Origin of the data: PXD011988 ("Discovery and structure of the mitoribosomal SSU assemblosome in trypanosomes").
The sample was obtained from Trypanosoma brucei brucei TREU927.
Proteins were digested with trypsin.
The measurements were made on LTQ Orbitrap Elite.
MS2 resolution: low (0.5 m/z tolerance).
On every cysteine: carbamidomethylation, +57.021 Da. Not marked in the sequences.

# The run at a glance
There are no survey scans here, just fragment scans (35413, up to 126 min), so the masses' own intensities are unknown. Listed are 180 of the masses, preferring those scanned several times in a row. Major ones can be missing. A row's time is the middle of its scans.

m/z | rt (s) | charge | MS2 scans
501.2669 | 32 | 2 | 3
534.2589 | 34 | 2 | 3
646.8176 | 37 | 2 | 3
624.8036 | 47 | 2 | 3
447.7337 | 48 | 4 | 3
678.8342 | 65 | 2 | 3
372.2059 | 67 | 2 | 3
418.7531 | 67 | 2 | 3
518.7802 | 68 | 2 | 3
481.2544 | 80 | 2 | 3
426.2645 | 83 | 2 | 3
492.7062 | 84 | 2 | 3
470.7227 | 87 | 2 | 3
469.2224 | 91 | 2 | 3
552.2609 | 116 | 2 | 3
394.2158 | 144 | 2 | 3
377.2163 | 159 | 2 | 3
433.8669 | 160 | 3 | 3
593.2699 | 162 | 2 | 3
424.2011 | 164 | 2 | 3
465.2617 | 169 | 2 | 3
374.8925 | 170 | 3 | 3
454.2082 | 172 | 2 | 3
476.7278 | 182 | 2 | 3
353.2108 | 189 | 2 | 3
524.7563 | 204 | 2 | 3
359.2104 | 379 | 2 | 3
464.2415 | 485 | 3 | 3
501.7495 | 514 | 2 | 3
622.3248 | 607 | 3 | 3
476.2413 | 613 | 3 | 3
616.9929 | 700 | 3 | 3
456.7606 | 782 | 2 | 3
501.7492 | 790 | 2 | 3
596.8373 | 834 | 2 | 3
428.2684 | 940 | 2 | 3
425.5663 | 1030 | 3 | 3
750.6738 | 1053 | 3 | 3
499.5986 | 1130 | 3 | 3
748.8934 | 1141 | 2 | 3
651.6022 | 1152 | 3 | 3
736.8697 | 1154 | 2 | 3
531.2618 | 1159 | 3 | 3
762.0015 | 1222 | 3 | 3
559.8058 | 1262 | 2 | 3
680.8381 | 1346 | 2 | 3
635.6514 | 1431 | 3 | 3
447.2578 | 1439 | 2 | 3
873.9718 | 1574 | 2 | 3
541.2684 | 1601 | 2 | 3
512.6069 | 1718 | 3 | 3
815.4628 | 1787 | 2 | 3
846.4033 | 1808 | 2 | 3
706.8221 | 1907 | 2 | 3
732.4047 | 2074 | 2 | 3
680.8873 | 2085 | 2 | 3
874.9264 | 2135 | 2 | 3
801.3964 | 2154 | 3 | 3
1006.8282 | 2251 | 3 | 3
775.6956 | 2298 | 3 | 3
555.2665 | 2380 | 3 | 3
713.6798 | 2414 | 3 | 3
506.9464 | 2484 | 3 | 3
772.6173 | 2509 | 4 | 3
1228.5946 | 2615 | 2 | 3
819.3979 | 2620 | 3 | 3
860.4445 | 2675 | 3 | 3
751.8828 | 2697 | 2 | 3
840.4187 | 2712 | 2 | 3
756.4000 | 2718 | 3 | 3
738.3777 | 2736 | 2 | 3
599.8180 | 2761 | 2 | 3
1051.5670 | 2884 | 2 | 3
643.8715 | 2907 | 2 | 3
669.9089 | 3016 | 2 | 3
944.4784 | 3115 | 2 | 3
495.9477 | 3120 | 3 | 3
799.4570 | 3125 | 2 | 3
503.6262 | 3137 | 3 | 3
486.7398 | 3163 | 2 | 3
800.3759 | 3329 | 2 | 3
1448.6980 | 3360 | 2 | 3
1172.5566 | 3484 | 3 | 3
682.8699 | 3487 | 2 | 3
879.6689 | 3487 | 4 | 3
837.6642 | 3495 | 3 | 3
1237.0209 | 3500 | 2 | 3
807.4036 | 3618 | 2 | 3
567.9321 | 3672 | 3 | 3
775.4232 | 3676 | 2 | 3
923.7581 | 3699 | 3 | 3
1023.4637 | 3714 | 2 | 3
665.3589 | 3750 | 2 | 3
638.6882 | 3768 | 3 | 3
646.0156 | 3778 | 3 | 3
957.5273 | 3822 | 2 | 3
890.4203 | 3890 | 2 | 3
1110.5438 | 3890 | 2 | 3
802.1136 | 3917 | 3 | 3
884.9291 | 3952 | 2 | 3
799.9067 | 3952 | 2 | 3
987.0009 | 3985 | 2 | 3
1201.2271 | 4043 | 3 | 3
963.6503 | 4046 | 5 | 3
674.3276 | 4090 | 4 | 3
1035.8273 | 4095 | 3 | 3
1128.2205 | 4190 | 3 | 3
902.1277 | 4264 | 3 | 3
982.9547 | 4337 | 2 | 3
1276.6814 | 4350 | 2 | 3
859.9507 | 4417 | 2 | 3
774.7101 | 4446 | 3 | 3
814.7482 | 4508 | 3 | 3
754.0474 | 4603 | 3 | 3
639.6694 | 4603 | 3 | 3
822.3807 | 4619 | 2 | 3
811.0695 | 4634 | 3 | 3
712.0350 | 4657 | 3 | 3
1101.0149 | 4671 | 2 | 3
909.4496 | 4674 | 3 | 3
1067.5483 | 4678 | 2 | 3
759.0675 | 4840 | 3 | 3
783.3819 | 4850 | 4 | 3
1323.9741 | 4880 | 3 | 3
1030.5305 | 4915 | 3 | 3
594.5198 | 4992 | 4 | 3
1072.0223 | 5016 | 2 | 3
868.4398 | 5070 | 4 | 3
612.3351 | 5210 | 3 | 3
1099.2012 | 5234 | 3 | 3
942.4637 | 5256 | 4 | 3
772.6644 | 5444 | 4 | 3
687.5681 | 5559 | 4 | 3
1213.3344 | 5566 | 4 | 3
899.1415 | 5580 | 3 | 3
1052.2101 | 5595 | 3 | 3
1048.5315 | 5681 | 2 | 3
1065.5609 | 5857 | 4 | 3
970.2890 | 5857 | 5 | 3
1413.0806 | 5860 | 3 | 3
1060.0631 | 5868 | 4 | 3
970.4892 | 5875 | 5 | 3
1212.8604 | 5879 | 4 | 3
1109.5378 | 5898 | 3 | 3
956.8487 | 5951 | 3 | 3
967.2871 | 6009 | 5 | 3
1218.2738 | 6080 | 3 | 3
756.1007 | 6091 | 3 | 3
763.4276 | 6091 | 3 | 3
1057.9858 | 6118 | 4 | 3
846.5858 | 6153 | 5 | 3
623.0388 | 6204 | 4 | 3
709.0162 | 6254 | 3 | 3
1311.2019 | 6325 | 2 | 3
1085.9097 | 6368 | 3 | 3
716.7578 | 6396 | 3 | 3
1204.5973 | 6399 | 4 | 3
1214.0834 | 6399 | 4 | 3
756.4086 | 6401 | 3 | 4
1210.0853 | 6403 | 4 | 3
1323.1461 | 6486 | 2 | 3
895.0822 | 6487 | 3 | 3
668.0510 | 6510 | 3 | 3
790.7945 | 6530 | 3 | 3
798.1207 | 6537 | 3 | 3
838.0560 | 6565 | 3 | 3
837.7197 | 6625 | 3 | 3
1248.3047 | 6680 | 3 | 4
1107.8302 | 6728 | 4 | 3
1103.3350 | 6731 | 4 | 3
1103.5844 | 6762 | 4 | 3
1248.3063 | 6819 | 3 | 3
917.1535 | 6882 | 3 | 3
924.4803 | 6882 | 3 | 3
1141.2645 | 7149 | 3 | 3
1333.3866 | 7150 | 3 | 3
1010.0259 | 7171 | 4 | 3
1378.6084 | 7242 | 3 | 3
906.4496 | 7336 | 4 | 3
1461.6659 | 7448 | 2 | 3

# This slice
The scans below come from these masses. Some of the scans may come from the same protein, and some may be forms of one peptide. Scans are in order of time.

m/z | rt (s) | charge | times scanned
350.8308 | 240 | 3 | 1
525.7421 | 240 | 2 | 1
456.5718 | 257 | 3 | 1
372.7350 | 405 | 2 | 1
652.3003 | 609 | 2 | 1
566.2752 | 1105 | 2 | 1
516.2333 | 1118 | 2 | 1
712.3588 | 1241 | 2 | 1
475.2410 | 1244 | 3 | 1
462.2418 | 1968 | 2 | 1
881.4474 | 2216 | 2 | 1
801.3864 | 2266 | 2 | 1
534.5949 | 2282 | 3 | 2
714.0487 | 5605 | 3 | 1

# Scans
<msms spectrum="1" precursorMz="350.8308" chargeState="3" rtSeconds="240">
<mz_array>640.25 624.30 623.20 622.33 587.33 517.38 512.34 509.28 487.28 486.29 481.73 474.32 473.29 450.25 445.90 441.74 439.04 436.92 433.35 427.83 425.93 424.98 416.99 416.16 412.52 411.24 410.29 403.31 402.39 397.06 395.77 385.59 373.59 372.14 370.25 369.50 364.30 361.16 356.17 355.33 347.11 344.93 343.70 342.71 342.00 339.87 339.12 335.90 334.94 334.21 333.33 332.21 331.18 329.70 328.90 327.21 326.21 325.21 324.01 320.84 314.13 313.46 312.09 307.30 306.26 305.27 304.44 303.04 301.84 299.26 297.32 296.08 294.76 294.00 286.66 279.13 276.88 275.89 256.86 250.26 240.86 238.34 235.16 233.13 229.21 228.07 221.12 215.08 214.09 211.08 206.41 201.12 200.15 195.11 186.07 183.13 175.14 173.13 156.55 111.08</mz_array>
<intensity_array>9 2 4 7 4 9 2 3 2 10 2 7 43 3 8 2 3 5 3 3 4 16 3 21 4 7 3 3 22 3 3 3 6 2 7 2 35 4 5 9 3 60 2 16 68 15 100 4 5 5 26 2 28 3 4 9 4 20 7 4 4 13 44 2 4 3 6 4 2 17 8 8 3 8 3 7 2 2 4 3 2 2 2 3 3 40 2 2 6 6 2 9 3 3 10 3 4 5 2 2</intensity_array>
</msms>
Ion assignments:
175.14  y1
296.08  a2
312.09  y2
313.46  y5++
324.01  b2
344.93  precursor-H2O+++
355.33  y6-H2O++
364.30  y6++
411.24  y3
424.98  b3
425.93  b3 isotope
640.25  b5
Peptide: CYTNTVHR
Probability: 99%
Also possible: none close
Protein: Uncharacterized protein (Tb10.61.0430, Q387S8)

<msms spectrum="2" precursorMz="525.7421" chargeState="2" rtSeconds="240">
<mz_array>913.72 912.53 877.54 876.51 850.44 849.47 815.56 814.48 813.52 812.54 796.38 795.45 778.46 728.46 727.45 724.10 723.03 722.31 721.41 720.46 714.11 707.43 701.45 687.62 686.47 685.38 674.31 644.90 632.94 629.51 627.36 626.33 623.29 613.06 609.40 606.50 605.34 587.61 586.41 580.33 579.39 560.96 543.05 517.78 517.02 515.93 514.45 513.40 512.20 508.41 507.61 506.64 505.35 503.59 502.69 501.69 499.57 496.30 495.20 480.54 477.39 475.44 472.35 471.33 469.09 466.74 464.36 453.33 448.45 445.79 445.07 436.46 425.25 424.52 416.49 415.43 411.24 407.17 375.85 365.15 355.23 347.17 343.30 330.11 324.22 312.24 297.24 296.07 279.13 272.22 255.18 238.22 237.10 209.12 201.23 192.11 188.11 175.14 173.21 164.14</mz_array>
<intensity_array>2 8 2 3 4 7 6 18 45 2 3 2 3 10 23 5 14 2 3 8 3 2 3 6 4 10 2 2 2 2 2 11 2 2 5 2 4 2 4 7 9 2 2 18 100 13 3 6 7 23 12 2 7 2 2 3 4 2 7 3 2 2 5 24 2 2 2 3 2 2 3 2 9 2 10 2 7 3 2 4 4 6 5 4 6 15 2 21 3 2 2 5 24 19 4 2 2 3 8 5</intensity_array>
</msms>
The same neutral mass as scan 1, in a different charge state and at about the same time. The peaks in common include scan 1's b2, b3, y1, y2 and y3.
Ion assignments:
175.14  y1
296.07  a2
312.24  y2
324.22  b2
407.17  b3-H2O
411.24  y3
425.25  b3
517.02  precursor-H2O++
626.33  y5
627.36  y5 isotope
727.45  y6
728.46  y6 isotope
Peptide: CYTNTVHR
Probability: 99%
Also possible: none close
Protein: Uncharacterized protein (Tb10.61.0430, Q387S8)

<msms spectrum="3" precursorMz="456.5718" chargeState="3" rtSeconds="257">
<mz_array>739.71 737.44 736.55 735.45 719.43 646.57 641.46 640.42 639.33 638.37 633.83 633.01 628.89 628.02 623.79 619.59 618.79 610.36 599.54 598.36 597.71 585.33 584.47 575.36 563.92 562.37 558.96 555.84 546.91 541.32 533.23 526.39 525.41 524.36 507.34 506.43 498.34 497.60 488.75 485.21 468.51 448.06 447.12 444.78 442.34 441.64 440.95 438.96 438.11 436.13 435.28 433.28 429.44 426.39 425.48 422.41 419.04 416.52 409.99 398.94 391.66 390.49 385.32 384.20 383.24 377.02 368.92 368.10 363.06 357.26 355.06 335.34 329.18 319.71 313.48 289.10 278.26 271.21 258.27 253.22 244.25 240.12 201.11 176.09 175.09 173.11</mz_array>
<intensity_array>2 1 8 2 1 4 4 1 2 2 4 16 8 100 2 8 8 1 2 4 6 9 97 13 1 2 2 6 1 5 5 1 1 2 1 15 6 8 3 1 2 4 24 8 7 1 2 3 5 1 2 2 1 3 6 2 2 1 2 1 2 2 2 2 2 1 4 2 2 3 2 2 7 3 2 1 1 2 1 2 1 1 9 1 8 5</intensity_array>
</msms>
Ion assignments:
173.11  a2
175.09  y1
201.11  b2
357.26  b4
506.43  y9++
541.32  y4
575.36  y11-H2O++
584.47  y11++
628.02  y12++
638.37  y5
Peptide: ISGVQTGSPTHQR
Probability: 99%
Also possible: none close
Protein: Uncharacterized protein (Tb10.61.0430, Q387S8)

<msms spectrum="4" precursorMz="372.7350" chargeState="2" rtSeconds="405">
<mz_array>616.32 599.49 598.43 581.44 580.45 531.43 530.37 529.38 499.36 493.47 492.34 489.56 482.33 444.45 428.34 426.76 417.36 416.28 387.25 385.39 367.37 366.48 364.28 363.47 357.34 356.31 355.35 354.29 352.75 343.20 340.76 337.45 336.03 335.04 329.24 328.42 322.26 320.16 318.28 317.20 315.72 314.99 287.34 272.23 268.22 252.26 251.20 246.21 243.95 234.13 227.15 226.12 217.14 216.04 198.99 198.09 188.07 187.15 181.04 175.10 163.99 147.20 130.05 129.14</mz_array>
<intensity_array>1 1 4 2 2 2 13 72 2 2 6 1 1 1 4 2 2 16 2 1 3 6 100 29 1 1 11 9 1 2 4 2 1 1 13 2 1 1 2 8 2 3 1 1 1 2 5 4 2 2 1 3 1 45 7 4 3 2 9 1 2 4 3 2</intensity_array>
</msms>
Ion assignments:
129.14  y1-H2O
130.05  y1-NH3
147.20  y1
188.07  a2
198.09  b2-H2O
216.04  b2
246.21  y2
317.20  y3
329.24  b3
416.28  y4
417.36  y4 isotope
428.34  b4
499.36  b5
529.38  y5
530.37  y5 isotope
598.43  b6
599.49  b6 isotope
Peptide: SQLVAVK
Probability: 99%
Also possible: none close
Protein: Uncharacterized protein (Tb10.61.0430, Q387S8)

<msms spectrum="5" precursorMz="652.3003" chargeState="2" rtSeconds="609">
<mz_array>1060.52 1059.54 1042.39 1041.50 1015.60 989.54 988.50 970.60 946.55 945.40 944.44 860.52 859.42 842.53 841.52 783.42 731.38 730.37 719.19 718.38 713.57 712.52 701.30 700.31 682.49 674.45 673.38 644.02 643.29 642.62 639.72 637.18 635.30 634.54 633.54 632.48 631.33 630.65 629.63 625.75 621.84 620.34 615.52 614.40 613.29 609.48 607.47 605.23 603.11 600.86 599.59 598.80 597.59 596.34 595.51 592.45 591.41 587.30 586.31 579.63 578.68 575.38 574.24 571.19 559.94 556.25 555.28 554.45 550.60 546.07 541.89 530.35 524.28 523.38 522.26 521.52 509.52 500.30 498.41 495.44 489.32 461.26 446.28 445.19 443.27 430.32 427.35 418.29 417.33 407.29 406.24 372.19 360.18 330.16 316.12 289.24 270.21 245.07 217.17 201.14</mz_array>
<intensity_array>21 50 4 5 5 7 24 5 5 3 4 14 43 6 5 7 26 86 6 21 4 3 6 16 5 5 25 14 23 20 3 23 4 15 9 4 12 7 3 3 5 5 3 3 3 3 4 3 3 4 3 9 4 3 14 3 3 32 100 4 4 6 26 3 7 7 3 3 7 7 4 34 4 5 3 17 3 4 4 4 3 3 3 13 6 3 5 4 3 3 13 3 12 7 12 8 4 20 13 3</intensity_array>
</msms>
Ion assignments:
217.17  a2
245.07  b2
289.24  y2
316.12  b3
360.18  y3
417.33  a4
445.19  b4
446.28  b4 isotope
489.32  y4
530.35  y10++
556.25  b5-H2O
574.24  b5
575.38  b5 isotope
586.31  y5
587.30  y5 isotope
613.29  b6-H2O
631.33  b6
632.48  b6 isotope
643.29  precursor-H2O++
673.38  y6
674.45  y6 isotope
700.31  b7-H2O
701.30  b7-H2O isotope
718.38  b7
719.19  b7 isotope
730.37  y7
731.38  y7 isotope
859.42  y8
860.52  y8 isotope
944.44  b9
945.40  b9 isotope
988.50  y9
989.54  y9 isotope
1015.60  b10
1041.50  y10-H2O
1059.54  y10
1060.52  y10 isotope
Peptide: LMAEEGSPEANR
Probability: 99%
Also possible: none close
Protein: 40S ribosomal protein S33, putative (Tb07.8P12.320, Q57U30)

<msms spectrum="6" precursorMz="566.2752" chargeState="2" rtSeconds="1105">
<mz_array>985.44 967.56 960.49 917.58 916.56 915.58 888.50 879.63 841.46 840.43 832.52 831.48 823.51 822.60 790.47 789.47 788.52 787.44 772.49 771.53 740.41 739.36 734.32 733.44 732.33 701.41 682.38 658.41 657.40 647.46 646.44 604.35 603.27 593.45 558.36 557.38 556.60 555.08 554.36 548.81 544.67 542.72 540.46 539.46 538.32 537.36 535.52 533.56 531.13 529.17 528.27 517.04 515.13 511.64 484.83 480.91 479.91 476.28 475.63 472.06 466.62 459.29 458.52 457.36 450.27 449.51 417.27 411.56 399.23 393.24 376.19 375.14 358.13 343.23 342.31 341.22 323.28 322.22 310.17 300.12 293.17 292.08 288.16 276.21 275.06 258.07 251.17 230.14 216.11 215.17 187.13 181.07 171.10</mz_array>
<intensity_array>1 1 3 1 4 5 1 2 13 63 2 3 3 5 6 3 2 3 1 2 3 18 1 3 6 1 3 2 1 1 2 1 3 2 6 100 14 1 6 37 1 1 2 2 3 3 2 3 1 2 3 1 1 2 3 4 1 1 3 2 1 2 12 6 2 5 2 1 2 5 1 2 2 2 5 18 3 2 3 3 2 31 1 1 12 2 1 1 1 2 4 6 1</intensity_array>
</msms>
Ion assignments:
275.06  b2-NH3
292.08  b2
310.17  y2
393.24  b3
457.36  y3
557.38  precursor-H2O++
682.38  y5
739.36  y6
740.41  y6 isotope
840.43  y7
841.46  y7 isotope
Peptide: YQTGPQFYK
Probability: 99%
Also possible: none close
Protein: Uncharacterized protein (Tb10.61.0430, Q387S8)

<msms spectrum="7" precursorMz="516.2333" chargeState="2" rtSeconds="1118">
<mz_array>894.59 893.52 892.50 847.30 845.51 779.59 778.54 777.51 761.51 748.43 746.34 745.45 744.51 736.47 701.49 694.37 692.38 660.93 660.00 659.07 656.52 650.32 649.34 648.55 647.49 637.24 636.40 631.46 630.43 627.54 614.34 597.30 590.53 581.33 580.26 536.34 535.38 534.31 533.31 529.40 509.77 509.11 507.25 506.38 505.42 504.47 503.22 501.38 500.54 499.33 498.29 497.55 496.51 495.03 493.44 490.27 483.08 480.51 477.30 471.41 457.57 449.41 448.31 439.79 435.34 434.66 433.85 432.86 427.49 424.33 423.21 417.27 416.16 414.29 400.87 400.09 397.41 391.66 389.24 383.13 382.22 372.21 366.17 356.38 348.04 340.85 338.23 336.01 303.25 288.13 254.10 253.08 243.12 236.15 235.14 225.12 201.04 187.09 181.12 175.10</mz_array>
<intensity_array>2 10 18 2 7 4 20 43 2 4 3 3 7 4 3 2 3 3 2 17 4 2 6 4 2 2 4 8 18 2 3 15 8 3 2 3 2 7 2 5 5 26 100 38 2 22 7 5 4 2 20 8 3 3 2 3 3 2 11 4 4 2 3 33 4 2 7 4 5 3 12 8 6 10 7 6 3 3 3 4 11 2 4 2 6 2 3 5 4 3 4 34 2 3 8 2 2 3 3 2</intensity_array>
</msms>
Ion assignments:
187.09  b2
288.13  b3
338.23  y2
414.29  y6-H2O++
417.27  b4-H2O
423.21  y6++
435.34  b4
498.29  y3
499.33  y3 isotope
507.25  precursor-H2O++
534.31  b5
535.38  b5 isotope
597.30  y4
694.37  b6
845.51  y6
Peptide: GETFVCYR
Probability: 98%
Also possible: none close
Protein: Uncharacterized protein (Tb10.61.0430, Q387S8)

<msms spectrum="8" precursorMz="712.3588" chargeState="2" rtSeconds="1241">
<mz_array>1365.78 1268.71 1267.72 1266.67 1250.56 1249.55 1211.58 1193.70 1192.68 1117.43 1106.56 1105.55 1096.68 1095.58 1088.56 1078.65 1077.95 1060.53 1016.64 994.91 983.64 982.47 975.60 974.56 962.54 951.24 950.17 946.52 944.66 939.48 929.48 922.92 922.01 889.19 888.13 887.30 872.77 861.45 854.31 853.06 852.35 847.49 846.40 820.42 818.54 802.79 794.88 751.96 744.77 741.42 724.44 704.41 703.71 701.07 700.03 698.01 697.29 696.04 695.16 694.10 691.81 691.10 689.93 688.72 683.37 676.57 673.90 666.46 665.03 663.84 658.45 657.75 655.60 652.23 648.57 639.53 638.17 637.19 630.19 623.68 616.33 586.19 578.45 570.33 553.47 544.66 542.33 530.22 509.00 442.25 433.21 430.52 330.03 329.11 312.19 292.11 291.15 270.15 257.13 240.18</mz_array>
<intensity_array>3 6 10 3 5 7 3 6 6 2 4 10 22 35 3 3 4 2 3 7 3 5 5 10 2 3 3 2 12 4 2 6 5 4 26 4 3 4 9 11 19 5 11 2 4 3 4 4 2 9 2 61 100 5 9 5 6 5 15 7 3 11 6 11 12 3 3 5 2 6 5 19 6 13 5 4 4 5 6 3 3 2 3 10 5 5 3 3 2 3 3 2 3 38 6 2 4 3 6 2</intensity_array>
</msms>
Ion assignments:
312.19  b3-NH3
329.11  b3
433.21  y4-NH3
442.25  b4
542.33  a5
570.33  b5
666.46  b6-NH3
683.37  b6
703.71  precursor-H2O++
741.42  y6
846.40  b7
847.49  b7 isotope
946.52  a8
974.56  b8
975.60  b8 isotope
982.47  y8
983.64  y8 isotope
1088.56  b9-NH3
1095.58  y9
1096.68  y9 isotope
1105.55  b9
1106.56  b9 isotope
1267.72  y11
1268.71  y11 isotope
Peptide: RGDLQLYQMSGR
Probability: 99%
Also possible: none close
Protein: Uncharacterized protein (Tb10.61.0430, Q387S8)

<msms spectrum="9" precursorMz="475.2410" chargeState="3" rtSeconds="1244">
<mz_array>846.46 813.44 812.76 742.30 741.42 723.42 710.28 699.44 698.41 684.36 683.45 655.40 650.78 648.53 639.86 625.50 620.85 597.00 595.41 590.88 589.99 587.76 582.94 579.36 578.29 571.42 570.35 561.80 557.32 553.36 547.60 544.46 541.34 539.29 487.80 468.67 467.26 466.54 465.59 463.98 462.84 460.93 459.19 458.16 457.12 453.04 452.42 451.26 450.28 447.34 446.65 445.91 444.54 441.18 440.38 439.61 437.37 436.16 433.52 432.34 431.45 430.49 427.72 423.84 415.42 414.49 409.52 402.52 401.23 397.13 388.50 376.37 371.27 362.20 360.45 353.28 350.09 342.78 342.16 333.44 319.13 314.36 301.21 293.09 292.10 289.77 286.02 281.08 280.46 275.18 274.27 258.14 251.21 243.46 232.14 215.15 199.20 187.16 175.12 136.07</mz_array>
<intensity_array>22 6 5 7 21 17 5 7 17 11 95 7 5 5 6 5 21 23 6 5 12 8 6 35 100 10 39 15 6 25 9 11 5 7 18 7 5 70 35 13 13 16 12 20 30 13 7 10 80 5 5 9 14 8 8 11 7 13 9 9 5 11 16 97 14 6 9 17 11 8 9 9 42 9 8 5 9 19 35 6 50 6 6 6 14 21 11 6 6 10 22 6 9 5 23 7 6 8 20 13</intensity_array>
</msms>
The same neutral mass as scan 8, at another charge and at about the same time. Recurring here: scan 8's b5, b6, b7 and y6.
Ion assignments:
136.07  imm. Y
175.12  y1
215.15  y2-NH3
232.14  y2
289.77  y5++
319.13  y3
342.16  b6++
371.27  y6++
423.84  b7++
427.72  y7++
450.28  y4
451.26  y4 isotope
487.80  b8++
544.46  b9-H2O++
553.36  b9++ or b5-NH3
570.35  b5
571.42  b5 isotope
578.29  y5
579.36  y5 isotope
597.00  b10++ or y10-H2O++
683.45  b6
684.36  b6 isotope
741.42  y6
742.30  y6 isotope
846.46  b7
Peptide: RGDLQLYQMSGR
Probability: 99%
Also possible: none close
Protein: Uncharacterized protein (Tb10.61.0430, Q387S8)

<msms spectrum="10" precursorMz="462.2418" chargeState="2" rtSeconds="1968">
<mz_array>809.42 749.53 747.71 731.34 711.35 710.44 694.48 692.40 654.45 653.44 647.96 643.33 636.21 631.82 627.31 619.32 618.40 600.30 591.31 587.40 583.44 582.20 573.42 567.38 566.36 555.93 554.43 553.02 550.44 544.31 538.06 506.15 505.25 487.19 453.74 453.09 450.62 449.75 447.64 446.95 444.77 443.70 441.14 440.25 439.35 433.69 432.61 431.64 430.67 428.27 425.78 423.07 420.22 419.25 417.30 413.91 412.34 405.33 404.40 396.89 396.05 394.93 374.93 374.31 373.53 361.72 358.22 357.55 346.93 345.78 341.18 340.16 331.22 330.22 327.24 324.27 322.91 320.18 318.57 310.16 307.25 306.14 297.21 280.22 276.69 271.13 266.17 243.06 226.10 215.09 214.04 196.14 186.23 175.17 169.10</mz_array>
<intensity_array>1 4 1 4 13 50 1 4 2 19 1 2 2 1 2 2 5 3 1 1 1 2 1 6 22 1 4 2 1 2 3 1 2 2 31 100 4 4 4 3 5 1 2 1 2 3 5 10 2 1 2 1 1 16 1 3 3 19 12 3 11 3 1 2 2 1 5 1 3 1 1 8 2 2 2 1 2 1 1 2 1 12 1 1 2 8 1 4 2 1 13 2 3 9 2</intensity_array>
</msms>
Ion assignments:
175.17  y1
186.23  a3
214.04  b3
271.13  b4
306.14  y2
330.22  a5
340.16  b5-H2O
358.22  b5
405.33  y7++
419.25  y3
420.22  y3 isotope
453.09  precursor-H2O++
487.19  b6-H2O
505.25  b6
566.36  y4
567.38  y4 isotope
600.30  b7-H2O
618.40  b7
619.32  b7 isotope
653.44  y5
654.45  y5 isotope
692.40  y6-H2O
710.44  y6
711.35  y6 isotope
731.34  b8-H2O
749.53  b8
Peptide: GGVGSFLMR
Probability: 99%
Also possible: none close
Protein: Uncharacterized protein (Tb10.61.0430, Q387S8)

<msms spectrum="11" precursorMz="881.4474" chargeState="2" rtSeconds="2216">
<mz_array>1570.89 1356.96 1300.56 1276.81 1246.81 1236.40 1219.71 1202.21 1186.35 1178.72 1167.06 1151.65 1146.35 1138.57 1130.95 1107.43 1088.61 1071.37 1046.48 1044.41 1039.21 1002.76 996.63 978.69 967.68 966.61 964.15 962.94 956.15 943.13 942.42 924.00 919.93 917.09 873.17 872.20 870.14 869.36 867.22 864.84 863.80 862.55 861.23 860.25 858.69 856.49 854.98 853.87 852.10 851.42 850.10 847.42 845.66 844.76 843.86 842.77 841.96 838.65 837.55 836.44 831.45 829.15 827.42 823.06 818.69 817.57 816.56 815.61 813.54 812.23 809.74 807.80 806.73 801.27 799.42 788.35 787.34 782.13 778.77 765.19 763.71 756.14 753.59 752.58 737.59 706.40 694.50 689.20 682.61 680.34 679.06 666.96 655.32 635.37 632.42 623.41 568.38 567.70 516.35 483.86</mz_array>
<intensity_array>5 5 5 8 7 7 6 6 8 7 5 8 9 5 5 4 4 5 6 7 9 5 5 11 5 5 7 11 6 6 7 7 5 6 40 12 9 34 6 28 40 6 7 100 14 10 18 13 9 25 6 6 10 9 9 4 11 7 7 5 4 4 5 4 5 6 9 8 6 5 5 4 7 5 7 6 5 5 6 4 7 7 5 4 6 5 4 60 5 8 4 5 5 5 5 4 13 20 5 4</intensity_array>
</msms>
Ion assignments: no assignments
Peptide: no reliable match

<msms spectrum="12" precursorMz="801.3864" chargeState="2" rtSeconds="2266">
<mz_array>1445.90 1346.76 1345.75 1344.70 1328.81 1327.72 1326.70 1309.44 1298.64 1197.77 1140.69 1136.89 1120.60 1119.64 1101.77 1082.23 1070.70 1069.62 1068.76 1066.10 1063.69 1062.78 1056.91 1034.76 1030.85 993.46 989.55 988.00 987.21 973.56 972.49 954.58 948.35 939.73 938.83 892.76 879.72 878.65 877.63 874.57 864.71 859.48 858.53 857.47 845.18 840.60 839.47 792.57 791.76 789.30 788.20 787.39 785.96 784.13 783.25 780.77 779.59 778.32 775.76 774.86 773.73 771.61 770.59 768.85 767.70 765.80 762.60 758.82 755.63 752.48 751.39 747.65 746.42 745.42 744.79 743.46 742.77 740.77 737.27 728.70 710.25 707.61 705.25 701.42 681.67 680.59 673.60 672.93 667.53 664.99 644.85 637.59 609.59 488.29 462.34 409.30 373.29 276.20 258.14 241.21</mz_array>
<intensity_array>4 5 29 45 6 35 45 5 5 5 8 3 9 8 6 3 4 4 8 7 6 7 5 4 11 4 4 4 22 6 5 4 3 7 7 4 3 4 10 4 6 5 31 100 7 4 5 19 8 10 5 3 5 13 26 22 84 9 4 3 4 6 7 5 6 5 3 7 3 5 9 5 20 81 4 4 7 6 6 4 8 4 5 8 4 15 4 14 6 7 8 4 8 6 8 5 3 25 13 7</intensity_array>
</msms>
Ion assignments:
241.21  b2-NH3
258.14  b2
276.20  y2
462.34  y4
672.93  y11++
745.42  b6
746.42  b6 isotope
792.57  precursor-H2O++
839.47  y7-H2O
857.47  y7
858.53  y7 isotope
874.57  b7-H2O
954.58  y8-H2O
972.49  y8
993.46  b8
1119.64  y9
1140.69  b9
1298.64  a11
1326.70  b11
1327.72  b11 isotope
1344.70  y11
1345.75  y11 isotope
Peptide: TRPQFDFTFGETR
Probability: 99%
Also possible: none close
Protein: Uncharacterized protein (Tb10.61.0430, Q387S8)

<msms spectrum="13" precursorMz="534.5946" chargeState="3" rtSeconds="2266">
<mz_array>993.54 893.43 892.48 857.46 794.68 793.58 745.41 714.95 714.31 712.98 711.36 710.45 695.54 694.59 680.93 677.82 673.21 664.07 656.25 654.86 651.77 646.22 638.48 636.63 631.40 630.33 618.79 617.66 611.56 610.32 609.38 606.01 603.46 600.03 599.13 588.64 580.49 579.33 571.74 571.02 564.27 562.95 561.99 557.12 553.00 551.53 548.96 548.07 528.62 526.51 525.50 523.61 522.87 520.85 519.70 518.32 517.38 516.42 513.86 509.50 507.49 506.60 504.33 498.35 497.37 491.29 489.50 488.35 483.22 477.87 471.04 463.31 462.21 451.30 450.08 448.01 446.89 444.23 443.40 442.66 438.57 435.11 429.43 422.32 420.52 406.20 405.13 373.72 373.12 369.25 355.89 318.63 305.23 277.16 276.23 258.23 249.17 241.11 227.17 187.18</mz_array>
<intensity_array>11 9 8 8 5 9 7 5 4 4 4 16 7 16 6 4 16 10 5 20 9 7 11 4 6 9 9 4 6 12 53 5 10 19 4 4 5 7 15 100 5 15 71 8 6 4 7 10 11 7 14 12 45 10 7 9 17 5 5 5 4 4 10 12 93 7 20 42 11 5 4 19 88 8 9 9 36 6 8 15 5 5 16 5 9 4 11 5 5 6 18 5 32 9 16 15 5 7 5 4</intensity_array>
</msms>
The same neutral mass as scan 12, in a different charge state and at about the same time. Recurring here: that scan's b2, b6, b8, y2, y4, y7 and y11++.
Ion assignments:
258.23  b2
276.23  y2
305.23  y5++
355.89  y6++
405.13  y3
406.20  y3 isotope
429.43  y7++
446.89  b7++
462.21  y4
463.31  y4 isotope
488.35  b8-H2O++
497.37  b8++
528.62  precursor-H2O+++
561.99  b9-H2O++
571.02  b9++
609.38  y5
610.32  y5 isotope
630.33  b5
654.86  b11-H2O++
664.07  b11++ or y11-H2O++
673.21  y11++
710.45  y6
711.36  y6 isotope
745.41  b6
857.46  y7
892.48  b7
993.54  b8
Peptide: TRPQFDFTFGETR
Probability: 99%
Also possible: none close
Protein: Uncharacterized protein (Tb10.61.0430, Q387S8)

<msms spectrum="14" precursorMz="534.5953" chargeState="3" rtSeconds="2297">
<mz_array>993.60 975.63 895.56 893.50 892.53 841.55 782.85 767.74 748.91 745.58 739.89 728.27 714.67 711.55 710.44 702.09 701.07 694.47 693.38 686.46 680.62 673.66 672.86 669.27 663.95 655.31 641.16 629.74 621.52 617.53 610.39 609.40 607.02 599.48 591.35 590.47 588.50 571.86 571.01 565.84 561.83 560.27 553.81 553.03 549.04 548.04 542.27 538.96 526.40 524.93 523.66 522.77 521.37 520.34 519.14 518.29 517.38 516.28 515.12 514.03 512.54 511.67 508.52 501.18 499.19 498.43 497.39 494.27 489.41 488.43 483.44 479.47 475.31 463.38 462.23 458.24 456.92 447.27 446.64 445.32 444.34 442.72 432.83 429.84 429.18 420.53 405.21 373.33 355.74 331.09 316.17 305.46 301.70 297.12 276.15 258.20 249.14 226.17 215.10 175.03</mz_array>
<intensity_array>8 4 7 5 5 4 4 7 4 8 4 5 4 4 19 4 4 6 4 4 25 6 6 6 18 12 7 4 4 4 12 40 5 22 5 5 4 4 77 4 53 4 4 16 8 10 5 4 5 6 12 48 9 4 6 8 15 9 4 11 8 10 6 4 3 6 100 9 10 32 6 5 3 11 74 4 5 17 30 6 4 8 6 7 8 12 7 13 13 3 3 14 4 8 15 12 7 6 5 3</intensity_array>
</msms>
The same precursor as scan 13. The peaks in common include that scan's b9++, y2, y3, y4, y5, y5++, y6 and y6++.
Ion assignments:
258.20  b2
276.15  y2
305.46  y5++
355.74  y6++
373.33  b6++
405.21  y3
446.64  b7++
462.23  y4
463.38  y4 isotope
483.44  b4
488.43  b8-H2O++
497.39  b8++
561.83  b9-H2O++
571.01  b9++
599.48  b10++
609.40  y5
610.39  y5 isotope
663.95  b11++ or y11-H2O++
710.44  y6
711.55  y6 isotope
745.58  b6
892.53  b7
993.60  b8
Peptide: TRPQFDFTFGETR
Probability: 99%
Also possible: none close
Protein: Uncharacterized protein (Tb10.61.0430, Q387S8)

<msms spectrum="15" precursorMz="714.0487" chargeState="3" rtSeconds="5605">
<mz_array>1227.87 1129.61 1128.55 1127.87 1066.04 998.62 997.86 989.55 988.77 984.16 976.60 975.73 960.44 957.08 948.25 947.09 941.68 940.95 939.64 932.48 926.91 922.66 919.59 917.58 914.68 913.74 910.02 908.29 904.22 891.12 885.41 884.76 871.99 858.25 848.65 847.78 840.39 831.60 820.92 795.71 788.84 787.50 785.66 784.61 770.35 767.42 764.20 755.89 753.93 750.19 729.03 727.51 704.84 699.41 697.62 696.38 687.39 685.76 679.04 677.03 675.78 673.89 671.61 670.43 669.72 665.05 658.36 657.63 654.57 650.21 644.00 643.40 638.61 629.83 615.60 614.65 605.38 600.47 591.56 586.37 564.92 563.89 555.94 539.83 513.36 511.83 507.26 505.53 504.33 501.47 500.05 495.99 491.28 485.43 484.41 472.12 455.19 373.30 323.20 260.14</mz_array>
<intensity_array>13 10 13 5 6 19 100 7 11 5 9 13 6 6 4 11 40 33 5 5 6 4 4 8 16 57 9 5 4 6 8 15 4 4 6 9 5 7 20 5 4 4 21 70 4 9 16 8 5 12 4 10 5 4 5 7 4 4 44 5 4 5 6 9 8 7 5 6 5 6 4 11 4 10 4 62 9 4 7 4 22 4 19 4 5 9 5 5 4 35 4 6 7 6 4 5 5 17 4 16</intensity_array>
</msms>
Ion assignments:
260.14  y2
373.30  y3
501.47  y4
555.94  b11-H2O++
564.92  b11++
605.38  b12-H2O++
614.65  y5 or b12++
679.04  b13++
727.51  y6
764.20  b15++
784.61  y7
785.66  y7 isotope
884.76  b17++
913.74  y8
914.68  y8 isotope
940.95  b18++
975.73  y18-H2O++
988.77  b19-H2O++
997.86  b19++
1128.55  b11
1129.61  b11 isotope
Peptide: ATEEFGHVADAVEGLLQLLK
Probability: 99%
Also possible: none close
Protein: Uncharacterized protein (Tb09.211.3320, Q38DH4)

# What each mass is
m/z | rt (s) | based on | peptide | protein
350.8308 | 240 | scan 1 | CYTNTVHR | Uncharacterized protein (Q387S8)
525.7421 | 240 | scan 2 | CYTNTVHR | Uncharacterized protein (Q387S8)
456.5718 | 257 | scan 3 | ISGVQTGSPTHQR | Uncharacterized protein (Q387S8)
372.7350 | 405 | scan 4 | SQLVAVK | Uncharacterized protein (Q387S8)
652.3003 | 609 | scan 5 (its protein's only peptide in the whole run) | LMAEEGSPEANR | Tb07.8P12.320 (rests on one peptide)
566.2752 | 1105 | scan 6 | YQTGPQFYK | Uncharacterized protein (Q387S8)
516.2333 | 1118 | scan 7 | GETFVCYR | Uncharacterized protein (Q387S8)
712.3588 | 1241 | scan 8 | RGDLQLYQMSGR | Uncharacterized protein (Q387S8)
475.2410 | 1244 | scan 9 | RGDLQLYQMSGR | Uncharacterized protein (Q387S8)
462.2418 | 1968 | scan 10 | GGVGSFLMR | Uncharacterized protein (Q387S8)
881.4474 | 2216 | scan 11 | unknown | -
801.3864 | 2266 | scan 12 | TRPQFDFTFGETR | Uncharacterized protein (Q387S8)
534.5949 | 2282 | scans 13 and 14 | TRPQFDFTFGETR | Uncharacterized protein (Q387S8)
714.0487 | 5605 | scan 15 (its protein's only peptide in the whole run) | ATEEFGHVADAVEGLLQLLK | Uncharacterized protein (Q38DH4) (rests on one peptide)

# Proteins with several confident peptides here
- Scans 1, 2, 3, 4, 6, 7, 8, 9, 10, 12, 13 and 14: 8 peptides of Uncharacterized protein (Tb10.61.0430, Q387S8). These scans cover residues 6-14, 25-33, 50-62, 76-88, 99-118, 125-131 and 143-150 of its 156 residues.